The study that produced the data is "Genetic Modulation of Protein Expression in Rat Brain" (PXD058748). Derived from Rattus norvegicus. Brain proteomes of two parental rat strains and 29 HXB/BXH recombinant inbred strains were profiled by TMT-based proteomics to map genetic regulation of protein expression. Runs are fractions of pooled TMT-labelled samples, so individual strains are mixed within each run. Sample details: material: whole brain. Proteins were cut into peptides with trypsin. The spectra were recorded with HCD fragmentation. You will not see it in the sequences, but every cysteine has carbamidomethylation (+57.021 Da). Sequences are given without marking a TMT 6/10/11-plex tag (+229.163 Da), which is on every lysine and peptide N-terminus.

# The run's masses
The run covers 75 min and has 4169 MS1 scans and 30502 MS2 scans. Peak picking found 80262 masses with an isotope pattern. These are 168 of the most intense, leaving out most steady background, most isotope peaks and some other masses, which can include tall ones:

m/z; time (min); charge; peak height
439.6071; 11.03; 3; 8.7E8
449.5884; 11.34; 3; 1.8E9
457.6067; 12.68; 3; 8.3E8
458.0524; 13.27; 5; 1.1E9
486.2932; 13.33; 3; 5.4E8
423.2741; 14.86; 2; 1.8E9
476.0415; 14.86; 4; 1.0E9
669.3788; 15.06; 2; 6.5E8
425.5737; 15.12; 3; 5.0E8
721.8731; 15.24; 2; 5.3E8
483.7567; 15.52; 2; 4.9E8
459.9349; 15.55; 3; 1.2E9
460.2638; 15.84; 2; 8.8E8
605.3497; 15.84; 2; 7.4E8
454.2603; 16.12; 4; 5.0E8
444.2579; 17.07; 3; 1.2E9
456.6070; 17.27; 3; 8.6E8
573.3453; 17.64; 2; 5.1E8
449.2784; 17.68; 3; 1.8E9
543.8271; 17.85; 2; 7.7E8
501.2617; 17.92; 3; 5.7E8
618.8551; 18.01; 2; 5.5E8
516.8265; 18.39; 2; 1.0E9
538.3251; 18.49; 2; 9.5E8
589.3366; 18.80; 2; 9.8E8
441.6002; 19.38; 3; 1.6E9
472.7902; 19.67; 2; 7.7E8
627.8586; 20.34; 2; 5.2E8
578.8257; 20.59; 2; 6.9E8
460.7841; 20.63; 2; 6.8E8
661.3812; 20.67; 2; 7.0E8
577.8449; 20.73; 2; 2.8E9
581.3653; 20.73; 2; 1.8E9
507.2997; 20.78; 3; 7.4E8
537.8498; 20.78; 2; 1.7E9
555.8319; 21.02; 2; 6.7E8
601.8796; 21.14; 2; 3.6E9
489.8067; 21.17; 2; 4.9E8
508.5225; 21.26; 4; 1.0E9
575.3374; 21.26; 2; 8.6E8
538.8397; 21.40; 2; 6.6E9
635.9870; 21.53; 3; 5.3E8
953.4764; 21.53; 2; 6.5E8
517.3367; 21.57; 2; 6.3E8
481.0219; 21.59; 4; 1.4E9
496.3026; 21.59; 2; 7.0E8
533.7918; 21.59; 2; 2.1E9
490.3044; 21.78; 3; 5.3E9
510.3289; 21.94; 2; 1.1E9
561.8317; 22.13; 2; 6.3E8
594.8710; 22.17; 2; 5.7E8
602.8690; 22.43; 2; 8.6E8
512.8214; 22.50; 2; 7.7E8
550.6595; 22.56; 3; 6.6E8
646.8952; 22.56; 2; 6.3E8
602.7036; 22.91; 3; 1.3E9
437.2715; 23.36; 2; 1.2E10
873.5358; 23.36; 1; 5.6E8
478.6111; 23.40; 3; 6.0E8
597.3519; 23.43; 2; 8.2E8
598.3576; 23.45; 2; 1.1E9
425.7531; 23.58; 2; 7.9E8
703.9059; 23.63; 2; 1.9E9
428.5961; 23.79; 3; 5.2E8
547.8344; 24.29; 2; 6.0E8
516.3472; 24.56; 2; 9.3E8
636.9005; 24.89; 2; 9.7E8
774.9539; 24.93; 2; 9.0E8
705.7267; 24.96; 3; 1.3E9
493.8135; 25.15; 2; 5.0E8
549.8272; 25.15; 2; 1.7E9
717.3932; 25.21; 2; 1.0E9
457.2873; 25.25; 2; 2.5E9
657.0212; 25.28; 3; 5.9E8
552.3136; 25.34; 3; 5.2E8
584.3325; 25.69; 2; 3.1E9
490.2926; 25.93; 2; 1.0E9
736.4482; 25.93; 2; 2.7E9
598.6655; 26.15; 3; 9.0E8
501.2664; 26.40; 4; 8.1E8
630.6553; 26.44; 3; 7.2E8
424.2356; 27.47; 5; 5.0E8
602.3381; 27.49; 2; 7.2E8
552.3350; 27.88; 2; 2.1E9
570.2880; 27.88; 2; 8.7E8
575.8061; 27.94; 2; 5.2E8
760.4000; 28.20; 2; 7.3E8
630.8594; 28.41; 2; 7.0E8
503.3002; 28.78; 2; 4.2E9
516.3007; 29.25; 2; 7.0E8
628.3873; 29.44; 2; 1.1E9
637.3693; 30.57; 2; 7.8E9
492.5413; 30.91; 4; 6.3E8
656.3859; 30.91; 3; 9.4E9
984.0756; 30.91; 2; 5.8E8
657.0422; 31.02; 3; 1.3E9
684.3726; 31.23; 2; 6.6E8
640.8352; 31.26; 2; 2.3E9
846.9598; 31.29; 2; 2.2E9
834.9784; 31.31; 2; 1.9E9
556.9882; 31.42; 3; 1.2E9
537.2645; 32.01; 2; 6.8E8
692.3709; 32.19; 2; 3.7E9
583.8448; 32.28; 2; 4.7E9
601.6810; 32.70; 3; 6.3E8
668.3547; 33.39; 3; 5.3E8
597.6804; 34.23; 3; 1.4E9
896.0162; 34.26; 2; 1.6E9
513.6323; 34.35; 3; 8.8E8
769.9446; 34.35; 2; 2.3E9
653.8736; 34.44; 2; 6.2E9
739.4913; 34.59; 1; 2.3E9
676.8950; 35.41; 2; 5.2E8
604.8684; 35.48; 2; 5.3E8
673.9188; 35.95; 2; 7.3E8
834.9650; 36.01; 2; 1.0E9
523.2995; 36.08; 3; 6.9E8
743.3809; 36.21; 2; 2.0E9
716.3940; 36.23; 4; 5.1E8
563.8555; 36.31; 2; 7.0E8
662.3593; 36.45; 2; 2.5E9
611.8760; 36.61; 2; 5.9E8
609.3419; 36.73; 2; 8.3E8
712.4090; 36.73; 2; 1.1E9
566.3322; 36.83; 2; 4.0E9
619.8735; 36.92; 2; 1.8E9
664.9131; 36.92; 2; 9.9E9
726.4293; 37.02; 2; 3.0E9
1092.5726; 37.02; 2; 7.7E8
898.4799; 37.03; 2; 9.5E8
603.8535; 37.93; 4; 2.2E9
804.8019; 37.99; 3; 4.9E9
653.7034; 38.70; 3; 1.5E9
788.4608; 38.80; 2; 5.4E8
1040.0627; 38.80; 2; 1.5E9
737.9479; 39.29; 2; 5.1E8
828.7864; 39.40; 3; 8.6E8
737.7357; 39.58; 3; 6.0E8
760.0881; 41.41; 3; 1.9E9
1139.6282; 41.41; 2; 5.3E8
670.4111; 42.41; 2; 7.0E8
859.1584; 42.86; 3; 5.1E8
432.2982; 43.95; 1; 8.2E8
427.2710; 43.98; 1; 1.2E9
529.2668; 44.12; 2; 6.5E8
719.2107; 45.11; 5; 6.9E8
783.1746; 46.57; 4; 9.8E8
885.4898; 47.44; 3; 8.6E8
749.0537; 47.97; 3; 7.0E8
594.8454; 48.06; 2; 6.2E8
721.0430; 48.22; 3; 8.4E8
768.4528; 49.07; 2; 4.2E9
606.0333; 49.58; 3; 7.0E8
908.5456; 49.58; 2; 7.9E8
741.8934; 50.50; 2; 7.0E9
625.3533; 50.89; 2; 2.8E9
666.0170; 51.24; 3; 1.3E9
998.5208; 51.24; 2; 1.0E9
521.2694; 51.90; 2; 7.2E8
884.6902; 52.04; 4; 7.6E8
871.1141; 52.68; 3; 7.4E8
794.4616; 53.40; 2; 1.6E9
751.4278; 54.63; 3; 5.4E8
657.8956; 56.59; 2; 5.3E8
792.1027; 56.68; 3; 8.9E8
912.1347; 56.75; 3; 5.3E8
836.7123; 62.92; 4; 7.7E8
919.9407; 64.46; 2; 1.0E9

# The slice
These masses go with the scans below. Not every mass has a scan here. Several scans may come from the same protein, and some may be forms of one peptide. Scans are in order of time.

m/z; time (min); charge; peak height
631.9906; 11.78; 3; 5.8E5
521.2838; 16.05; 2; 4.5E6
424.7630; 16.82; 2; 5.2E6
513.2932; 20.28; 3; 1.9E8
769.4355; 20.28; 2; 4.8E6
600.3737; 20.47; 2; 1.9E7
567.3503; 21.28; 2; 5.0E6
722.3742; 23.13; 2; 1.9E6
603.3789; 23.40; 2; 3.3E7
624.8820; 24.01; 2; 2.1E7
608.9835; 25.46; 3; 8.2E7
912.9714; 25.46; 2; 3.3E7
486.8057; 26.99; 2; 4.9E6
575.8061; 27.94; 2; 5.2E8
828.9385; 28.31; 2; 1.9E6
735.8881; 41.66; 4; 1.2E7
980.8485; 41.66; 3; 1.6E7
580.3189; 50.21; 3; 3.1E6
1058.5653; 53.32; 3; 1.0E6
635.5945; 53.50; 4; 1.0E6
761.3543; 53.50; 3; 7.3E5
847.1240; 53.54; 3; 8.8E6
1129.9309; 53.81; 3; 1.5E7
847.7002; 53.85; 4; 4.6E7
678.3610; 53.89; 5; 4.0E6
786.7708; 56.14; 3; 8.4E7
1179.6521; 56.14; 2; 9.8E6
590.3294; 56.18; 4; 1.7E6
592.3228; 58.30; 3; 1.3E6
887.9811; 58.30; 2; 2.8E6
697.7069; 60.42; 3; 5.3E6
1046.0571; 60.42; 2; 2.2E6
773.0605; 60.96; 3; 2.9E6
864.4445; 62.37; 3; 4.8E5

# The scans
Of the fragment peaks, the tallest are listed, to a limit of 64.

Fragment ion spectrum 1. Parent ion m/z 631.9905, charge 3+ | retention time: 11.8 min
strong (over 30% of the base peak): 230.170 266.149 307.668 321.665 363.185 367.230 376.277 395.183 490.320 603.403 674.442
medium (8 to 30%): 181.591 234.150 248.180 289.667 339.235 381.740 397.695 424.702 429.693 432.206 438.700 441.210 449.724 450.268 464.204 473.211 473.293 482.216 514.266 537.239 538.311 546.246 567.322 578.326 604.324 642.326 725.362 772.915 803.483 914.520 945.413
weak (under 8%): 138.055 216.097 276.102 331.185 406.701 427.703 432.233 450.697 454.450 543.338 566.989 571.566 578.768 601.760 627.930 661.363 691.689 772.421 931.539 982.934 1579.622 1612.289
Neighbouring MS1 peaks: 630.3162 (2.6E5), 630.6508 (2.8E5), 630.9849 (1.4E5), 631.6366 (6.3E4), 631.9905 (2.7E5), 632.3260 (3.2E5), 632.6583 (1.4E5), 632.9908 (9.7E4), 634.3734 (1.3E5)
Identified fragments: 216.097 [internal SQ], 230.170 [tag ion], 276.102 [internal M(ox)Q], 321.665 [b3²⁺], 339.235 [a1], 367.230 [b1], 376.277 [y1], 395.183 [b4²⁺], 429.693 [b5-H2O²⁺], 438.700 [b5²⁺], 450.268 [b2-CH4SO], 473.211 [b6-H2O²⁺], 473.293 [y2-NH3], 482.216 [b6²⁺], 490.320 [y2], 514.266 [b2], 537.239 [b7-H2O²⁺], 546.246 [b7²⁺], 578.326 [b3-CH4SO], 601.760 [b8-H2O²⁺], 603.403 [y3], 642.326 [b3], 674.442 [y4], 725.362 [b4-CH4SO], 803.483 [y5], 914.520 [y6-NH3], 931.539 [y6], 945.413 [b6-H2O]
Candidates:
  HM(ox)QM(ox)SSQEALNK: 99%

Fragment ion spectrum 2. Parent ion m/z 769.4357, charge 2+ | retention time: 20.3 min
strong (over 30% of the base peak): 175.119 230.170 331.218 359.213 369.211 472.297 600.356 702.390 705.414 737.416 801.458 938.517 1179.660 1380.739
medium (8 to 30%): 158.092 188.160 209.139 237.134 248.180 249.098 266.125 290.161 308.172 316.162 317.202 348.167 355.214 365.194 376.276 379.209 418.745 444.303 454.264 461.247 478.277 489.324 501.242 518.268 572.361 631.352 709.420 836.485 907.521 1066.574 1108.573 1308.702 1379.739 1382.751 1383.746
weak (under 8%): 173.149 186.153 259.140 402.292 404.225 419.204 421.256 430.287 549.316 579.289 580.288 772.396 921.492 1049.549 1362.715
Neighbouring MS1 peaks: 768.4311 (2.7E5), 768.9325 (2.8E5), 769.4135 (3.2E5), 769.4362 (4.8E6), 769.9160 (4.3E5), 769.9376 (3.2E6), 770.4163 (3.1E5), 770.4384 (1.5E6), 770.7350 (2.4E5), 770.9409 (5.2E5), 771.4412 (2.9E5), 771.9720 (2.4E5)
Identified fragments: 158.092 [y1-NH3], 175.119 [y1], 209.139 [internal HV-CO], 230.170 [tag ion], 237.134 [internal HV], 259.140 [y2-NH3], 266.125 [internal QH], 308.172 [internal HVA], 316.162 [y3-NH3], 331.218 [a1], 359.213 [b1], 365.194 [internal QHV], 379.209 [internal LQH], 404.225 [y4], 421.256 [internal HVAL], 444.303 [a2], 454.264 [b6²⁺], 461.247 [y5], 472.297 [b2], 478.277 [internal LQHV], 501.242 [y6-NH3], 518.268 [y6], 572.361 [a3], 600.356 [b3], 631.352 [y7], 702.390 [y8], 709.420 [a4], 737.416 [b4], 801.458 [y9], 836.485 [b5], 907.521 [b6], 921.492 [y10-NH3], 938.517 [y10], 1049.549 [y11-NH3], 1066.574 [y11], 1179.660 [y12]
Candidates:
  ELQHVALGGAGTR: 99%

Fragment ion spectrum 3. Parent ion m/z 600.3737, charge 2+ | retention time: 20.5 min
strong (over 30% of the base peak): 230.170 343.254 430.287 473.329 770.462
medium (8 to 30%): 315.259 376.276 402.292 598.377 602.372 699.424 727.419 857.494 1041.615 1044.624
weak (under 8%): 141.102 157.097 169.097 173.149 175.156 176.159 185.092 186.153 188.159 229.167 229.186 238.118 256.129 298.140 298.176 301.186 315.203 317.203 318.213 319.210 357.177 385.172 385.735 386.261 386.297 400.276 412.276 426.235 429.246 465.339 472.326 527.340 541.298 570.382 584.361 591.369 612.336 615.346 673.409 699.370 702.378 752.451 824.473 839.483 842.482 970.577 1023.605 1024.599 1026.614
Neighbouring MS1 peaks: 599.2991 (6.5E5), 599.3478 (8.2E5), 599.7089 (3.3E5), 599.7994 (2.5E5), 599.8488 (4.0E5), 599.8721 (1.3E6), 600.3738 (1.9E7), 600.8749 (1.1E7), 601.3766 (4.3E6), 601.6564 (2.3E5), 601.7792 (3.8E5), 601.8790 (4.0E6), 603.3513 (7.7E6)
Identified fragments: 141.102 [internal PA-CO], 157.097 [internal SP-CO], 169.097 [internal PA], 185.092 [internal SP], 230.170 [tag ion], 238.118 [internal SPA-H2O], 256.129 [internal SPA], 298.140 [internal PAE], 315.259 [a1], 343.254 [b1], 376.276 [y1], 385.172 [internal SPAE], 385.735 [y5²⁺], 402.292 [a2], 412.276 [b2-H2O], 430.287 [b2], 473.329 [y2], 527.340 [b3], 570.382 [a4], 584.361 [y3-H2O], 591.369 [precursor-H2O²⁺], 598.377 [b4], 602.372 [y3], 673.409 [y4], 699.424 [a5], 727.419 [b5], 752.451 [y5-H2O], 770.462 [y5], 824.473 [b6], 839.483 [y6-H2O], 857.494 [y6]
Candidates:
  LSPAEPK: 99%

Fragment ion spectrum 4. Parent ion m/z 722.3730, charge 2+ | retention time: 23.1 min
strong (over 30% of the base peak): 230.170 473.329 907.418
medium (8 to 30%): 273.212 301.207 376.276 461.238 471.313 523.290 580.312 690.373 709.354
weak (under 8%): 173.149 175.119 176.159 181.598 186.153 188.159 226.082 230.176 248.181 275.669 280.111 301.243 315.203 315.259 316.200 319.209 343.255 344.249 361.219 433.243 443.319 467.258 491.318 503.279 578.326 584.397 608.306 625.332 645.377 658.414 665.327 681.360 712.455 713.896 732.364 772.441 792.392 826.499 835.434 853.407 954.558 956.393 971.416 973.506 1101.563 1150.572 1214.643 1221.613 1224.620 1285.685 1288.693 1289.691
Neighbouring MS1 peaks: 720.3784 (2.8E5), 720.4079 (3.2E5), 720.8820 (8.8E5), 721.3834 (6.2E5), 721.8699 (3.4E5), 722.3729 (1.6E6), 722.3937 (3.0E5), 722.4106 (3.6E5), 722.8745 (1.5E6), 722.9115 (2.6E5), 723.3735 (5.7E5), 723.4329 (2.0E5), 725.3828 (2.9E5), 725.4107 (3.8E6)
Identified fragments: 230.170 [tag ion], 273.212 [a1], 301.207 [b1], 376.276 [y1], 433.243 [a2], 461.238 [b2], 473.329 [y2], 580.312 [a3], 608.306 [b3], 681.360 [a4], 690.373 [precursor-CH4SO²⁺], 709.354 [b4], 772.441 [y5-CH4SO], 792.392 [b5-CH4SO], 907.418 [b6-CH4SO], 971.416 [b6]
Candidates:
  ACFTM(ox)DPK: 99%
Likely interfering peptide: LQLQNQESVR, 2+, precursor 722.41. Ions: 175.119 [y1], 361.219 [y3], 471.313 [b2], 584.397 [b3], 712.455 [b4], 732.364 [y6], 826.499 [b5], 954.558 [b6], 973.506 [y8], 1101.563 [y9]

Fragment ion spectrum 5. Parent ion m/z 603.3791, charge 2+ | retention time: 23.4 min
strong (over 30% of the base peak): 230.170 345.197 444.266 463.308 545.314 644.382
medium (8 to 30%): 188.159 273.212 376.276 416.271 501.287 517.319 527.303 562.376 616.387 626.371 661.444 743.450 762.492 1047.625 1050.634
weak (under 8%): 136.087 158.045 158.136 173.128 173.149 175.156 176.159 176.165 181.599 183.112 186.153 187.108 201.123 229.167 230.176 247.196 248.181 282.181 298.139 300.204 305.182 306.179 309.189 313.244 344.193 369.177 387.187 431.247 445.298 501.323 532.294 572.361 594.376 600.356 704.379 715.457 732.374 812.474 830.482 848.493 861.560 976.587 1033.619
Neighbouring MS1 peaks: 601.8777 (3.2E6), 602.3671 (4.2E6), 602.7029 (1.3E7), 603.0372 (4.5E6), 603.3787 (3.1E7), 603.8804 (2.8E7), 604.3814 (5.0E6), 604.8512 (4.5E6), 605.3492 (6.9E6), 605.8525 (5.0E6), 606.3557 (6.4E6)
Identified fragments: 173.128 [internal VT-CO], 183.112 [internal VT-H2O], 187.108 [internal VS], 201.123 [internal VT], 230.170 [tag ion], 345.197 [b1], 376.276 [y1], 416.271 [a2], 444.266 [b2], 445.298 [y2-H2O], 463.308 [y2], 517.319 [a3], 527.303 [b3-H2O], 545.314 [b3], 562.376 [y3], 594.376 [precursor-H2O²⁺], 616.387 [a4], 626.371 [b4-H2O], 644.382 [b4], 661.444 [y4], 715.457 [a5], 743.450 [b5], 762.492 [y5], 812.474 [b6-H2O], 830.482 [b6], 861.560 [y6]
Candidates:
  DVTVVSK: 99%

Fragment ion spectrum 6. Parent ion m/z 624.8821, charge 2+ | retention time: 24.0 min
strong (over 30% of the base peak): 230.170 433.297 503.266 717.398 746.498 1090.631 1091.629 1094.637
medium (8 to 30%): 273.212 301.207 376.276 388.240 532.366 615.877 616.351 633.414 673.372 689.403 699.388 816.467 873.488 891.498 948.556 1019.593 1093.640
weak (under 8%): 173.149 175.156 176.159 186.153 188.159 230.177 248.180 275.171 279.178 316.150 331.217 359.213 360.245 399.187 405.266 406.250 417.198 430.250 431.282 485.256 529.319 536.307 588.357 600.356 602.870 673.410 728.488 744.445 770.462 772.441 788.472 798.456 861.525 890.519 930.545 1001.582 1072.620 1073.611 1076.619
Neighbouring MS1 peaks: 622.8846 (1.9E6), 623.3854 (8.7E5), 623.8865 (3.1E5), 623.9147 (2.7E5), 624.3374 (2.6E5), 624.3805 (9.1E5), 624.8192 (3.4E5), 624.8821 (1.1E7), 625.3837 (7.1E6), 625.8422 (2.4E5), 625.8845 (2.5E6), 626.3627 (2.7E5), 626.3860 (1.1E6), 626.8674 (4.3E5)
Identified fragments: 230.170 [tag ion], 273.212 [a1], 301.207 [b1], 316.150 [internal SDL], 360.245 [a2], 376.276 [y1], 388.240 [b2], 417.198 [internal SDLT], 433.297 [y2], 485.256 [b3-H2O], 503.266 [b3], 532.366 [y3], 588.357 [a4], 615.877 [precursor-H2O²⁺], 616.351 [b4], 633.414 [y4], 689.403 [a5], 699.388 [b5-H2O], 717.398 [b5], 728.488 [y5-H2O], 746.498 [y5], 788.472 [a6], 798.456 [b6-H2O], 816.467 [b6], 861.525 [y6], 873.488 [b7], 930.545 [y7-H2O], 948.556 [y7]
Candidates:
  ASDLTVGK: 99%

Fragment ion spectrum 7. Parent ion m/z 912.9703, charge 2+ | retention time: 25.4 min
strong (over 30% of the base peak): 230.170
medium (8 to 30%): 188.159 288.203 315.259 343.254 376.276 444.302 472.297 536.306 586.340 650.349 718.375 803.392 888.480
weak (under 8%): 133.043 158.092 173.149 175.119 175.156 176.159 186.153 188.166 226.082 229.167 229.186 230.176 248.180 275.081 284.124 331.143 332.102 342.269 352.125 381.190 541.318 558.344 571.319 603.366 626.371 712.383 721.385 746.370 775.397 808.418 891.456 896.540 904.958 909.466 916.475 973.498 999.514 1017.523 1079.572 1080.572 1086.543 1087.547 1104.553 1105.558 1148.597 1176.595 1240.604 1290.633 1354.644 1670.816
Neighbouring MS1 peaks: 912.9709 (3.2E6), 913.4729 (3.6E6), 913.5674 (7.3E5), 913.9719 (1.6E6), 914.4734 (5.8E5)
Identified fragments: 133.043 [imm C(cam)], 230.170 [tag ion], 275.081 [internal NC], 315.259 [a1], 331.143 [internal CGI], 332.102 [internal NCG], 343.254 [b1], 376.276 [y1], 444.302 [a2], 472.297 [b2], 536.306 [y2], 558.344 [a3], 586.340 [b3], 650.349 [y3], 718.375 [a4], 721.385 [y4], 746.370 [b4], 775.397 [a5], 803.392 [b5], 808.418 [y5], 888.480 [a6], 891.456 [y6-H2O], 909.466 [y6], 916.475 [b6], 999.514 [b7-H2O], 1017.523 [b7], 1079.572 [y8], 1086.543 [b8-H2O], 1087.547 [b8-H2O isotope], 1104.553 [b8], 1105.558 [b8 isotope]
Candidates:
  LENCGITSANCK: 99%

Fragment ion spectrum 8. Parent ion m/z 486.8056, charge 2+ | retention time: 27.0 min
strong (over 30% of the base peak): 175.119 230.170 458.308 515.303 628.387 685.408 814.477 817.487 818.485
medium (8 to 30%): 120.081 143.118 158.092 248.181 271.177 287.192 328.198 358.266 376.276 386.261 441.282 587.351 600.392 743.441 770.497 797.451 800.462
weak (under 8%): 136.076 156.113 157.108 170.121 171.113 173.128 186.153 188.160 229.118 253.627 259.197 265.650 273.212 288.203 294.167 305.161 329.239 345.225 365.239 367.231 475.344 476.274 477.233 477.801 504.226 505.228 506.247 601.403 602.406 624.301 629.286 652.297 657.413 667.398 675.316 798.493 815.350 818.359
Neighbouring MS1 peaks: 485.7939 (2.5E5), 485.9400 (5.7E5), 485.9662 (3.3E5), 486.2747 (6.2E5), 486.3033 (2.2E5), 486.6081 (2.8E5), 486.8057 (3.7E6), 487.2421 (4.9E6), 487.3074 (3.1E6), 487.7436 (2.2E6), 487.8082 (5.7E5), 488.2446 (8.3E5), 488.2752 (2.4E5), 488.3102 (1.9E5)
Identified fragments: 143.118 [internal LG-CO], 157.108 [y1-H2O], 158.092 [y1-NH3], 171.113 [internal LG], 175.119 [y1], 229.118 [internal VE], 230.170 [tag ion], 259.197 [a1], 271.177 [y2-NH3], 287.192 [b1], 288.203 [y2], 328.198 [y3-NH3], 345.225 [y3], 358.266 [a2], 386.261 [b2], 441.282 [y4-NH3], 458.308 [y4], 477.801 [precursor-H2O²⁺], 515.303 [b3], 587.351 [y5], 600.392 [a4], 628.387 [b4], 657.413 [a5], 667.398 [b5-H2O], 685.408 [b5], 770.497 [a6], 798.493 [b6]
Candidates:
  GVELGLR: 90%

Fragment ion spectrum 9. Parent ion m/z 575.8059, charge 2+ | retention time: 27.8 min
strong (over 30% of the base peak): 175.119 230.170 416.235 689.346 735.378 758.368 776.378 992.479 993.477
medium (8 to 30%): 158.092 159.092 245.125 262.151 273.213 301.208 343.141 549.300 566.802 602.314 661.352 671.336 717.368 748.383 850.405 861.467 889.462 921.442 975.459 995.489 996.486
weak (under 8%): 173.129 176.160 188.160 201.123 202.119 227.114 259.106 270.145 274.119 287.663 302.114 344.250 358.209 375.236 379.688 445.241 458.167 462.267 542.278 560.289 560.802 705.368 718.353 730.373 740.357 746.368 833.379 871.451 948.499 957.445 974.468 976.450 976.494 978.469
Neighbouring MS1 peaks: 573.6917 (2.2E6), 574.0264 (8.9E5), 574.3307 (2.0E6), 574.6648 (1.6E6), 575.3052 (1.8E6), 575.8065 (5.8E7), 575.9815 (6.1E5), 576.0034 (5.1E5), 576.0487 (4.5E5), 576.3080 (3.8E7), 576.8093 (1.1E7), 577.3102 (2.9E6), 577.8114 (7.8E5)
Identified fragments: 158.092 [y1-NH3], 159.092 [imm W], 173.129 [internal SL-CO], 175.119 [y1], 201.123 [internal SL], 230.170 [tag ion], 245.125 [y2-NH3], 262.151 [y2], 273.213 [a1], 274.119 [internal WS], 301.208 [b1], 302.114 [internal DW], 358.209 [y3-NH3], 375.236 [y3], 416.235 [b2], 445.241 [y4-NH3], 462.267 [y4], 549.300 [y5], 566.802 [precursor-H2O²⁺], 602.314 [b3], 661.352 [a4], 671.336 [b4-H2O], 689.346 [b4], 717.368 [y6-H2O], 718.353 [y6-NH3], 735.378 [y6], 748.383 [a5], 758.368 [b5-H2O], 776.378 [b5], 833.379 [y7-NH3], 850.405 [y7], 861.467 [a6], 871.451 [b6-H2O], 889.462 [b6], 948.499 [a7], 976.494 [b7]
Candidates:
  ADWSSLSR: 99%

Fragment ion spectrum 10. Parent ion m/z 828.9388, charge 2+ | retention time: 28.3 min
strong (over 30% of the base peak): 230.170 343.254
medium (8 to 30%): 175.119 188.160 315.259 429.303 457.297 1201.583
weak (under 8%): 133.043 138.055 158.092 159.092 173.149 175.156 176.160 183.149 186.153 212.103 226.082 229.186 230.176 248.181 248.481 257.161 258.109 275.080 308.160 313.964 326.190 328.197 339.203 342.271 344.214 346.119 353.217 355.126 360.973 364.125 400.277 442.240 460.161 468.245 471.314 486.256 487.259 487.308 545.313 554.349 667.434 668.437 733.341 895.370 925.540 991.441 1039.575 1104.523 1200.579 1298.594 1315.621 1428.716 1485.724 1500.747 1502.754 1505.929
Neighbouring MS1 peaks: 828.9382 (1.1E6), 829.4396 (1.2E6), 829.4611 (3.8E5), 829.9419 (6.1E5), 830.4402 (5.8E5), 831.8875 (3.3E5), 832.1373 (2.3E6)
Identified fragments: 133.043 [imm C(cam)], 158.092 [y1-NH3], 175.119 [y1], 230.170 [tag ion], 257.161 [y2-NH3], 315.259 [a1], 328.197 [y3-NH3], 339.203 [internal PLQ], 343.254 [b1], 346.119 [internal CNA], 429.303 [a2], 442.240 [y4-NH3], 457.297 [b2], 460.161 [internal NCNA], 468.245 [internal PLQE], 554.349 [b3], 667.434 [b4], 733.341 [y6], 1200.579 [y10]
Candidates:
  LNPLQENCNAVR: 99%

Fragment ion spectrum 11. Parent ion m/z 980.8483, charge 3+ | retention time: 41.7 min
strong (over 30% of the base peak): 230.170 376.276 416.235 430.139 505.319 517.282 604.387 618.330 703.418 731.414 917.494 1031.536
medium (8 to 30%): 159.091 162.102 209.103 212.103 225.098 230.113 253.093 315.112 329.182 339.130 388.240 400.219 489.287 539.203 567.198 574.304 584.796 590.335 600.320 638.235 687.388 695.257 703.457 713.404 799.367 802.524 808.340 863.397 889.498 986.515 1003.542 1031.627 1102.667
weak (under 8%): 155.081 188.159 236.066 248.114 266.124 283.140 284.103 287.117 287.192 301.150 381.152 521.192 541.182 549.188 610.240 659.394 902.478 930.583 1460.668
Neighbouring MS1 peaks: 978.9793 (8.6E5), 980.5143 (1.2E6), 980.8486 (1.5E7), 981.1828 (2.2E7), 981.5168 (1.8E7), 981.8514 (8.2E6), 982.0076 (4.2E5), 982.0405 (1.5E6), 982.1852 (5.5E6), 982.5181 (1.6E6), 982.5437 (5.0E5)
Identified fragments: 155.081 [internal PG], 159.091 [imm W], 209.103 [internal HA], 212.103 [internal NP], 225.098 [internal DH-CO], 230.113 [internal TQ], 230.170 [tag ion], 253.093 [internal DH], 266.124 [internal HAG], 283.140 [internal ATQ-H2O], 287.192 [b1], 301.150 [internal ATQ], 315.112 [internal PGC], 329.182 [internal TQV], 376.276 [y1], 381.152 [internal DHAG], 388.240 [a2], 400.219 [internal ATQV], 416.235 [b2], 430.139 [internal PGCD], 489.287 [a3], 505.319 [y2], 517.282 [b3], 567.198 [internal PGCDH], 590.335 [a4], 600.320 [b4-H2O], 604.387 [y3], 618.330 [b4], 638.235 [internal PGCDHA], 703.418 [a5], 703.457 [y4], 713.404 [b5-H2O], 731.414 [b5], 799.367 [b12²⁺], 802.524 [y5], 863.397 [b14²⁺], 889.498 [a6], 917.494 [b6], 930.583 [y6], 1003.542 [a7], 1031.536 [b7], 1031.627 [y7], 1102.667 [y8], 1460.668 [b11]
Candidates:
  GETTLWNPGCDHAGIATQVVVEK: 99%

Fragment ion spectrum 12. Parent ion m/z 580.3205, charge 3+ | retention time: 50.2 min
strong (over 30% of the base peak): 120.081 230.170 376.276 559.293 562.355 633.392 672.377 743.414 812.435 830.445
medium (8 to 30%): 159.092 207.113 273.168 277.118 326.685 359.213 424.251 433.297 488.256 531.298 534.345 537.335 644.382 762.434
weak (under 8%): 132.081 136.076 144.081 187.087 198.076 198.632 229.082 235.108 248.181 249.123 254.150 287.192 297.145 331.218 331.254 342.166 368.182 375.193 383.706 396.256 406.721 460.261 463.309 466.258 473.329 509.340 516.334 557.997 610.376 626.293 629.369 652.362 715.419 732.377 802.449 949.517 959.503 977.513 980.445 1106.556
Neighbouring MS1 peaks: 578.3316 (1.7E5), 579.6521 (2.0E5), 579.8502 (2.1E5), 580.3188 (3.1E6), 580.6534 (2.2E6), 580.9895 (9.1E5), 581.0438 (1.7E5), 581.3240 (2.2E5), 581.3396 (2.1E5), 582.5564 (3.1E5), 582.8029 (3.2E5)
Identified fragments: 120.081 [imm F], 159.092 [imm W], 207.113 [internal SF-CO], 230.170 [tag ion], 235.108 [internal SF], 249.123 [internal FE-CO], 273.168 [y2-NH3²⁺], 277.118 [internal FE], 331.218 [a1], 359.213 [b1], 376.276 [y1], 460.261 [a2], 488.256 [b2], 531.298 [a3], 559.293 [b3], 562.355 [y2], 633.392 [y3], 644.382 [a4], 672.377 [b4], 715.419 [a5], 743.414 [b5], 762.434 [y4], 802.449 [a6], 812.435 [b6-H2O], 830.445 [b6], 949.517 [a7], 959.503 [b7-H2O], 977.513 [b7], 1106.556 [b8]
Candidates:
  EEALASFEAWK: 99%

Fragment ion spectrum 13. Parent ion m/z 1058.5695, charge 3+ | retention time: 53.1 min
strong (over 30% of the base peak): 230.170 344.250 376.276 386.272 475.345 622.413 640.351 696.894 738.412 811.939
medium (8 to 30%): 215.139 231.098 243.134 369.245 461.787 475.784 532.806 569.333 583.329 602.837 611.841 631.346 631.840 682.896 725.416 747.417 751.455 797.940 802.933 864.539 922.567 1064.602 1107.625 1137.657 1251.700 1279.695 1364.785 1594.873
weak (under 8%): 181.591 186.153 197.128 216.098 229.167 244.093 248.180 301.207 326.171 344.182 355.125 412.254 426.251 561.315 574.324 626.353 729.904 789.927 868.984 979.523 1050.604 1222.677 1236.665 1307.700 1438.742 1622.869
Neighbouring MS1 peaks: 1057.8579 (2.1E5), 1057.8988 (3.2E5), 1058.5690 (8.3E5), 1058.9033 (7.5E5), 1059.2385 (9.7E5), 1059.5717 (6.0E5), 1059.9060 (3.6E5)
Identified fragments: 197.128 [internal IT-H2O], 215.139 [internal IT], 216.098 [internal NT], 230.170 [tag ion], 231.098 [internal TE], 243.134 [internal EI], 244.093 [internal EGG], 326.171 [internal ITE-H2O], 344.182 [internal ITE], 376.276 [y1], 386.272 [b1], 426.251 [b6²⁺], 475.345 [y2], 475.784 [b7²⁺], 532.806 [b8²⁺], 574.324 [b9-H2O²⁺], 583.329 [b9²⁺], 602.837 [b10-H2O²⁺], 611.841 [b10²⁺], 622.413 [y3], 631.346 [b11-H2O²⁺], 631.840 [b11-NH3²⁺], 640.351 [b11²⁺], 696.894 [b12²⁺], 738.412 [b13-H2O²⁺], 747.417 [b13²⁺], 751.455 [y4], 802.933 [b14-H2O²⁺], 811.939 [b14²⁺], 864.539 [y5], 1050.604 [y7], 1064.602 [b8], 1107.625 [y8], 1222.677 [b10], 1236.665 [y9], 1251.700 [a11], 1279.695 [b11], 1307.700 [y10], 1438.742 [y11], 1594.873 [a14], 1622.869 [b14]
Candidates:
  RPPPSSVNTGGITEIMAEGGELEFVK: 99%

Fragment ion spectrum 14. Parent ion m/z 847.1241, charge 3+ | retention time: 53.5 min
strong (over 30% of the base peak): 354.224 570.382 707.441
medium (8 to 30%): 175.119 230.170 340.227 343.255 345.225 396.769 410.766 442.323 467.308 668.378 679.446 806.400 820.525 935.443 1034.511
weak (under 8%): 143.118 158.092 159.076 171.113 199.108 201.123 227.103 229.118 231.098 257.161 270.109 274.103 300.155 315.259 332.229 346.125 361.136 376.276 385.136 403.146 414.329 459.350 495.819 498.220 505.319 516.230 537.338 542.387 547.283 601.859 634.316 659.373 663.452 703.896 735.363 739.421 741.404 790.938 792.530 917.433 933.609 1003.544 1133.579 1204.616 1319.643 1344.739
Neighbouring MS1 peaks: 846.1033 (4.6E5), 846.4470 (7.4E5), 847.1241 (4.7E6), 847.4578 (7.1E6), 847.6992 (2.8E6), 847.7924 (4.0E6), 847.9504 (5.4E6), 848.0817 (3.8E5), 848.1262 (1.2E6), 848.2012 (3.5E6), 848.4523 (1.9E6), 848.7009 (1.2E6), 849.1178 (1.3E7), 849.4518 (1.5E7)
Identified fragments: 143.118 [internal LG-CO], 158.092 [y1-NH3], 159.076 [internal GT], 171.113 [internal LG], 175.119 [y1], 201.123 [internal VE-CO], 229.118 [internal VE], 230.170 [tag ion], 231.098 [internal TE], 257.161 [y2-NH3], 274.103 [internal SDA], 300.155 [internal VEA], 315.259 [a1], 343.255 [b1], 345.225 [y3], 346.125 [internal TED], 354.224 [b4²⁺], 361.136 [internal SSDA], 403.146 [internal GTED], 410.766 [b5²⁺], 414.329 [a2], 442.323 [b2], 467.308 [b6²⁺], 495.819 [b7²⁺], 537.338 [b8-H2O²⁺], 542.387 [a3], 547.283 [y5], 570.382 [b3], 601.859 [b9-H2O²⁺], 634.316 [y6], 659.373 [b10-H2O²⁺], 668.378 [b10²⁺], 679.446 [a4], 703.896 [b11²⁺], 707.441 [b4], 735.363 [y7], 792.530 [a5], 806.400 [y8], 820.525 [b5], 917.433 [y9-H2O], 933.609 [b6], 935.443 [y9], 1034.511 [y10], 1133.579 [y11], 1204.616 [y12], 1319.643 [y13]
Candidates:
  LVQHILGTEDAVVEATSSDAVR: 99%

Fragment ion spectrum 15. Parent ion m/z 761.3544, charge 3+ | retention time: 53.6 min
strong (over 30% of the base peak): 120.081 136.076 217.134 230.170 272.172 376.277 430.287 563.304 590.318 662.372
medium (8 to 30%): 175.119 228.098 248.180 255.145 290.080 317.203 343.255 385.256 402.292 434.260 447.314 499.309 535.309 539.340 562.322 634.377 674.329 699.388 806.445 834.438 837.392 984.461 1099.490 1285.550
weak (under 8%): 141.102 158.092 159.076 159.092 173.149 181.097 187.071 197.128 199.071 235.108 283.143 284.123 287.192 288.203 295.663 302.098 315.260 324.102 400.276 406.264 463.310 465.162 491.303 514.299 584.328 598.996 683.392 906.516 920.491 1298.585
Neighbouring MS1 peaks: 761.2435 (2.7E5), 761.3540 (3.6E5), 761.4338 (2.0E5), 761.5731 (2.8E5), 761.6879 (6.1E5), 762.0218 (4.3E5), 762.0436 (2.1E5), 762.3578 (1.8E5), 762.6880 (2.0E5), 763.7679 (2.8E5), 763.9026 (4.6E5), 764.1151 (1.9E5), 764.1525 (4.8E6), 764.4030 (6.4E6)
Identified fragments: 120.081 [imm F], 136.076 [imm Y], 158.092 [y1-NH3], 159.076 [internal GE-CO], 175.119 [y1], 187.071 [internal GE], 230.170 [tag ion], 255.145 [y2-NH3], 272.172 [y2], 290.080 [internal CE], 302.098 [internal GED], 317.203 [b1], 324.102 [internal YC], 385.256 [y3], 402.292 [a2], 430.287 [b2], 465.162 [internal YGED], 514.299 [y4], 562.322 [a3], 590.318 [b3], 674.329 [y5], 806.445 [a5], 834.438 [b5], 837.392 [y6], 984.461 [y7], 1099.490 [y8], 1285.550 [y10], 1298.585 [b9]
Candidates:
  SLCPFYGEDFYCEIPR: 99%

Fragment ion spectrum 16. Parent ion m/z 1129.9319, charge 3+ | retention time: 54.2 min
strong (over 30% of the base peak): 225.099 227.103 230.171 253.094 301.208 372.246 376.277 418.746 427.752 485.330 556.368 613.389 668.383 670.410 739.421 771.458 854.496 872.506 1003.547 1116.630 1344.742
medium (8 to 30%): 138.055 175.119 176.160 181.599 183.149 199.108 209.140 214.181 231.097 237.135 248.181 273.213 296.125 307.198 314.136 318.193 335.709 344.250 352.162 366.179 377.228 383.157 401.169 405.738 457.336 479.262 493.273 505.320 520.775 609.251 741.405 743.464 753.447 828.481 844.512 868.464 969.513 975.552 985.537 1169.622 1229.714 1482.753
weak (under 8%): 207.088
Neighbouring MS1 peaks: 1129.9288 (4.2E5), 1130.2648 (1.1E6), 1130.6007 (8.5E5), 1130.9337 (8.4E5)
Identified fragments: 199.108 [internal PE-CO], 209.140 [internal HV-CO], 225.099 [internal DH-CO], 227.103 [internal PE], 230.171 [tag ion], 231.097 [internal TE], 237.135 [internal HV], 253.094 [internal DH], 273.213 [a1], 296.125 [internal PES-H2O], 301.208 [b1], 314.136 [internal PES], 344.250 [a2], 352.162 [internal DHV], 366.179 [internal IDH], 372.246 [b2], 376.277 [y1], 401.169 [internal PESS], 457.336 [a3], 479.262 [internal IIDH], 485.330 [b3], 505.320 [y2], 556.368 [b4], 613.389 [b5], 668.383 [y3], 670.410 [b6], 739.421 [y4], 741.405 [b13²⁺], 743.464 [a7], 753.447 [b7-H2O], 771.458 [b7], 844.512 [a8], 854.496 [b8-H2O], 868.464 [y5], 872.506 [b8], 969.513 [y6], 975.552 [a9], 985.537 [b9-H2O], 1003.547 [b9], 1116.630 [b10], 1169.622 [y8], 1229.714 [b11], 1344.742 [b12], 1482.753 [y11]
Candidates:
  AALAGGTTMIIDHVVPEPESSLTEAYEK: 99%

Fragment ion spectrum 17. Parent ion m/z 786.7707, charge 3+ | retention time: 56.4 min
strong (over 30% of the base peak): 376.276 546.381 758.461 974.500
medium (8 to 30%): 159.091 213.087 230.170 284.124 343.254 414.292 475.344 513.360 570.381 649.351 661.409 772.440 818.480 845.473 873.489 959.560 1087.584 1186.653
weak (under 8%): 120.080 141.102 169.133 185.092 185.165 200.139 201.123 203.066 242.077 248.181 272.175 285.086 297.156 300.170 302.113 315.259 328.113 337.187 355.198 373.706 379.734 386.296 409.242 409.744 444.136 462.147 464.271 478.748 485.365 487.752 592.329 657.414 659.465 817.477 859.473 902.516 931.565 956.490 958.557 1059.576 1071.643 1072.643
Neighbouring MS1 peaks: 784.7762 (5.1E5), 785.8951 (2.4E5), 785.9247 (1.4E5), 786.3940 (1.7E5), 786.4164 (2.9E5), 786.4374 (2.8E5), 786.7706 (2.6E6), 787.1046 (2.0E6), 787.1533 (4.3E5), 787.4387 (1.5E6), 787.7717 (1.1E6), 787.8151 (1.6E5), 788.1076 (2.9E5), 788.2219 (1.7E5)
Identified fragments: 159.091 [imm W], 185.092 [internal DP-CO], 203.066 [internal SD], 213.087 [internal DP], 230.170 [tag ion], 272.175 [internal IW-CO], 284.124 [internal PDA], 300.170 [internal IW], 302.113 [internal WD], 315.259 [a1], 328.113 [internal DPD], 343.254 [b1], 376.276 [y1], 379.734 [y5²⁺], 386.296 [a2], 414.292 [b2], 475.344 [y2], 485.365 [a3], 513.360 [b3], 546.381 [y3], 570.381 [b4], 657.414 [b5], 661.409 [y4], 758.461 [y5], 772.440 [b6], 859.473 [b7], 873.489 [y6], 956.490 [b8-H2O], 974.500 [b8], 1059.576 [y7], 1087.584 [b9], 1186.653 [b10]
Candidates:
  IAVGSDSDLVIWDPDAVK: 99%

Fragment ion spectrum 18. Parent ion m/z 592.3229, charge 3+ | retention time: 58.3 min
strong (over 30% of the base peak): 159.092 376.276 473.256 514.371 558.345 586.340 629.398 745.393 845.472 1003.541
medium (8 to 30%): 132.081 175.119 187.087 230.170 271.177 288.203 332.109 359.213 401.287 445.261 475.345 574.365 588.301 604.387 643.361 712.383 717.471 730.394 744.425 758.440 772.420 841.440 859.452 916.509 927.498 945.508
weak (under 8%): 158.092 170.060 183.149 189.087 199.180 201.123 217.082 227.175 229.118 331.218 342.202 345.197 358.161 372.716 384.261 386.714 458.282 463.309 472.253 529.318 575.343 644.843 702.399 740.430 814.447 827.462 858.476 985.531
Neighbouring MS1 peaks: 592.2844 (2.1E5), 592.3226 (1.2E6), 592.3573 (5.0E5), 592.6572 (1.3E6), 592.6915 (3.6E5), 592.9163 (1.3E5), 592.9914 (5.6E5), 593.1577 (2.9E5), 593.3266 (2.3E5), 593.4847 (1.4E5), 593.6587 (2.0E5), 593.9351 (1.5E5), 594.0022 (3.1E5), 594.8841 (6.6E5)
Identified fragments: 158.092 [y1-NH3], 159.092 [imm W], 175.119 [y1], 189.087 [internal SE-CO], 199.180 [internal LL-CO], 201.123 [internal DL-CO], 217.082 [internal SE], 227.175 [internal LL], 229.118 [internal DL], 230.170 [tag ion], 271.177 [y2-NH3], 288.203 [y2], 331.218 [a1], 332.109 [internal SED], 342.202 [internal DLL], 358.161 [internal EDL], 359.213 [b1], 384.261 [y3-NH3], 401.287 [y3], 445.261 [a2], 473.256 [b2], 514.371 [y4], 558.345 [a3], 586.340 [b3], 629.398 [y5], 740.430 [y6-H2O], 744.425 [a4], 758.440 [y6], 772.420 [b4], 827.462 [y7-H2O], 841.440 [b5-H2O], 845.472 [y7], 859.452 [b5], 916.509 [y8], 985.531 [y9-H2O], 1003.541 [y9]
Candidates:
  ENLWSASEDLLLR: 99%
Likely interfering peptide: DLATDLSLIEVK, 3+, precursor 592.36. Ions: 376.276 [y1], 458.282 [b2], 475.345 [y2], 529.318 [b3], 604.387 [y3], 717.471 [y4], 745.393 [b5], 858.476 [b6], 945.508 [b7]

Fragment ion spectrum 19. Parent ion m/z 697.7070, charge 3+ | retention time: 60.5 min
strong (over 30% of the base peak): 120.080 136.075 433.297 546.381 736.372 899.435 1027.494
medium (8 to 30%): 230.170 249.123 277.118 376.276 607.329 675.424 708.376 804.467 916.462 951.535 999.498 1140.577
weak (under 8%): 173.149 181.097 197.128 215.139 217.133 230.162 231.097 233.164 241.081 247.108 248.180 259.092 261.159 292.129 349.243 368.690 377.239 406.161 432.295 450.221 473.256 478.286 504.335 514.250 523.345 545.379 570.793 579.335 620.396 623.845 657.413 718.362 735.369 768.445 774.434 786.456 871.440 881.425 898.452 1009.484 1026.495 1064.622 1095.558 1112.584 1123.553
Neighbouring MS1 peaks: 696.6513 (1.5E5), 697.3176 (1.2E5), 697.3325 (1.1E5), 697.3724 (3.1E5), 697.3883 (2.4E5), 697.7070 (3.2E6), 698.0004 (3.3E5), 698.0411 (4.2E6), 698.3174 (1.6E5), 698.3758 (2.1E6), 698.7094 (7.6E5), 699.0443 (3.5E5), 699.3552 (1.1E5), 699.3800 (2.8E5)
Identified fragments: 120.080 [imm F], 136.075 [imm Y], 230.170 [tag ion], 231.097 [internal TE], 233.164 [internal LF-CO], 241.081 [internal EE-H2O], 249.123 [internal FE-CO], 259.092 [internal EE], 261.159 [internal LF], 277.118 [internal FE], 292.129 [internal YQ], 349.243 [a1], 376.276 [y1], 377.239 [b1], 406.161 [internal FEE], 433.297 [y2], 478.286 [b2], 546.381 [y3], 579.335 [a3], 607.329 [b3], 657.413 [y4-H2O], 675.424 [y4], 708.376 [a4], 718.362 [b4-H2O], 736.372 [b4], 786.456 [y5-H2O], 804.467 [y5], 871.440 [a5], 881.425 [b5-H2O], 899.435 [b5], 951.535 [y6], 999.498 [a6], 1009.484 [b6-H2O], 1027.494 [b6], 1064.622 [y7], 1112.584 [a7], 1123.553 [b7-NH3], 1140.577 [b7]
Candidates:
  FTEEYQLFEELGK: 99%

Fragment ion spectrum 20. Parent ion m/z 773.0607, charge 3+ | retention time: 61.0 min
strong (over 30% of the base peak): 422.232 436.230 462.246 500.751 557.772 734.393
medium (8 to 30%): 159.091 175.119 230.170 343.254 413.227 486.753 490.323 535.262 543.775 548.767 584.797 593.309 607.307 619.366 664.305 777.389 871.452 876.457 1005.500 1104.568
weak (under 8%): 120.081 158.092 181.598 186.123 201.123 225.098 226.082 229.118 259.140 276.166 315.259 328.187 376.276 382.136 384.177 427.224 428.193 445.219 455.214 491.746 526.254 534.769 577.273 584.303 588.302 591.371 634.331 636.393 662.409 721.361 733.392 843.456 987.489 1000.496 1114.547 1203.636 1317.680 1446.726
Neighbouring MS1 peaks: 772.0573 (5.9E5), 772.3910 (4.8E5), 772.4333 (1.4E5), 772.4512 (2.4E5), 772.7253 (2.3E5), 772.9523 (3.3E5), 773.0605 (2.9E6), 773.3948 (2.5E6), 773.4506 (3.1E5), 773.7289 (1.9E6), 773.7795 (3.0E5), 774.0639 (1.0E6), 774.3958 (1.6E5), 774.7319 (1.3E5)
Identified fragments: 120.081 [imm F], 158.092 [y1-NH3], 159.091 [imm W], 175.119 [y1], 201.123 [internal LS], 229.118 [internal VE], 230.170 [tag ion], 259.140 [y2-NH3], 276.166 [y2], 315.259 [a1], 328.187 [internal VVE], 343.254 [b1], 382.136 [internal EDH], 427.224 [b5-H2O²⁺], 436.230 [b5²⁺], 445.219 [y3-NH3], 462.246 [y3], 490.323 [b2], 491.746 [b6-H2O²⁺], 500.751 [b6²⁺], 548.767 [b7-H2O²⁺], 557.772 [b7²⁺], 577.273 [y4], 591.371 [a3], 607.307 [b8²⁺], 619.366 [b3], 664.305 [y5], 721.361 [b10²⁺], 734.393 [b4], 777.389 [y6], 843.456 [a5], 871.452 [b5], 876.457 [y7], 987.489 [y8-H2O], 1000.496 [b6], 1005.500 [y8], 1104.568 [y9], 1203.636 [y10], 1317.680 [y11], 1446.726 [y12]
Candidates:
  IFEDHENVVEVLSDWTR: 99%

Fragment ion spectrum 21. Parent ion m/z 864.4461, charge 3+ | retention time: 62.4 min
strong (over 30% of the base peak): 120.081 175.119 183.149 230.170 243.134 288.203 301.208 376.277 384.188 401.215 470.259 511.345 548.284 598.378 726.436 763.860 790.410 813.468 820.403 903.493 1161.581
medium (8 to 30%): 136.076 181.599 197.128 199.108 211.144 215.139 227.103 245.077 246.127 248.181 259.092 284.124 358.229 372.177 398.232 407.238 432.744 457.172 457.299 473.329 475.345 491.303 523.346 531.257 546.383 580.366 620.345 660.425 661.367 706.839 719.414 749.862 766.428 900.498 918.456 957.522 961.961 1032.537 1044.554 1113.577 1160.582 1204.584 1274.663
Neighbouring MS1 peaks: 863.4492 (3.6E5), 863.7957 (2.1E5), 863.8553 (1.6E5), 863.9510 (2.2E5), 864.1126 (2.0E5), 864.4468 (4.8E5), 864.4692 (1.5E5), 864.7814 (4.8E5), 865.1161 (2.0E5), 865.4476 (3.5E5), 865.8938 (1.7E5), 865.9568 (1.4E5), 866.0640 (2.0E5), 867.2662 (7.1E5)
Identified fragments: 120.081 [imm F], 175.119 [y1], 183.149 [internal PL-CO], 199.108 [internal PE-CO], 211.144 [internal PL], 215.139 [internal LE-CO], 227.103 [internal PE], 230.170 [tag ion], 243.134 [internal LE], 259.092 [internal EE], 301.208 [b1], 372.177 [internal LEE], 384.188 [y3-NH3], 401.215 [y3], 511.345 [b3], 531.257 [y4-NH3], 548.284 [y4], 580.366 [b4-H2O], 598.378 [b4], 661.367 [y5], 726.436 [b5], 790.410 [y6], 813.468 [b6], 900.498 [b7], 903.493 [y7], 957.522 [b8], 1032.537 [y8], 1044.554 [b9], 1161.581 [y9], 1204.584 [b10], 1274.663 [y10]
Candidates:
  APLSQSSGSCLLEEIELFPER: 99%

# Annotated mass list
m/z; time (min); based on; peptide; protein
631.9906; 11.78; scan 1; HM(ox)QM(ox)SSQEALNK; Cacna1e
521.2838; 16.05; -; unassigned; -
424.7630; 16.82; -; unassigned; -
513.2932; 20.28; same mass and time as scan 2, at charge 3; ELQHVALGGAGTR; Scamp3
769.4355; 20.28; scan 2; ELQHVALGGAGTR; Scamp3
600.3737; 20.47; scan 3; LSPAEPK; Scamp3
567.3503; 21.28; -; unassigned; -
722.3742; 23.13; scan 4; ACFTM(ox)DPK; Vars1
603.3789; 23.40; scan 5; DVTVVSK; Neo1
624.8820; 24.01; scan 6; ASDLTVGK; Cacna1e
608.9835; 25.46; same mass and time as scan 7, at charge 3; LENCGITSANCK; Rnh1
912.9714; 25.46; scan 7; LENCGITSANCK; Rnh1
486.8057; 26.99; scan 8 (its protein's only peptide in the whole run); GVELGLR; Adcy6 (rests on one peptide)
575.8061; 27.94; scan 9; ADWSSLSR; Cox4i1
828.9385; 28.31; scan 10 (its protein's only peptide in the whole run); LNPLQENCNAVR; Entrep2 (rests on one peptide)
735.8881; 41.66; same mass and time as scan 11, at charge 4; GETTLWNPGCDHAGIATQVVVEK; Vars1
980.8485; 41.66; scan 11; GETTLWNPGCDHAGIATQVVVEK; Vars1
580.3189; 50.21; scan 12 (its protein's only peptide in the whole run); EEALASFEAWK; Map9 (rests on one peptide)
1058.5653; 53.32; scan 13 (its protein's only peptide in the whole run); RPPPSSVNTGGITEIMAEGGELEFVK; Mettl16 (rests on one peptide)
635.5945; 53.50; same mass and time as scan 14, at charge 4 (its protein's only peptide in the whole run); LVQHILGTEDAVVEATSSDAVR; Aagab (rests on one peptide)
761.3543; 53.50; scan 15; SLCPFYGEDFYCEIPR; Rasa3
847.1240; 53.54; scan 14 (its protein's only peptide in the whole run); LVQHILGTEDAVVEATSSDAVR; Aagab (rests on one peptide)
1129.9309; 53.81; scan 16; AALAGGTTMIIDHVVPEPESSLTEAYEK; Dpysl3
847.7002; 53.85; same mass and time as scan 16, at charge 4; AALAGGTTMIIDHVVPEPESSLTEAYEK; Dpysl3
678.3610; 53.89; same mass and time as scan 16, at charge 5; AALAGGTTMIIDHVVPEPESSLTEAYEK; Dpysl3
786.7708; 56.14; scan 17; IAVGSDSDLVIWDPDAVK; Dpysl3
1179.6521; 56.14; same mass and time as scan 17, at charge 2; IAVGSDSDLVIWDPDAVK; Dpysl3
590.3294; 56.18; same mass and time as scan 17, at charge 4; IAVGSDSDLVIWDPDAVK; Dpysl3
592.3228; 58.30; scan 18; ENLWSASEDLLLR; Iqgap2
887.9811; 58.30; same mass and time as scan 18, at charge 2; ENLWSASEDLLLR; Iqgap2
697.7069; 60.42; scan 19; FTEEYQLFEELGK; Camk2a
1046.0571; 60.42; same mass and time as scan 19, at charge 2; FTEEYQLFEELGK; Camk2a
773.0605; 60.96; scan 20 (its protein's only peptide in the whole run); IFEDHENVVEVLSDWTR; Apbb1ip (rests on one peptide)
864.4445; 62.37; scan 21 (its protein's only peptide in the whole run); APLSQSSGSCLLEEIELFPER; Sema5a (rests on one peptide)

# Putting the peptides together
- Scans 1 and 6: 2 peptides of Voltage-dependent R-type calcium channel subunit alpha-1E (Cacna1e, Q07652). These scans cover residues 739-750 and 1812-1819 of its 2222 residues.
- Scans 2 and 3: 2 peptides of Secretory carrier-associated membrane protein (Scamp3, A6J6C4). These scans cover residues 77-83 and 121-133 of its 349 residues.
- Scans 4 and 11: 2 peptides of Valine--tRNA ligase (Vars1, Q04462). These scans cover residues 372-394 and 443-450 of its 1264 residues.
- Scans 16 and 17: 2 peptides of Dihydropyrimidinase-related protein 3 (Dpysl3, Q62952). These scans cover residues 95-122 and 401-418 of its 570 residues.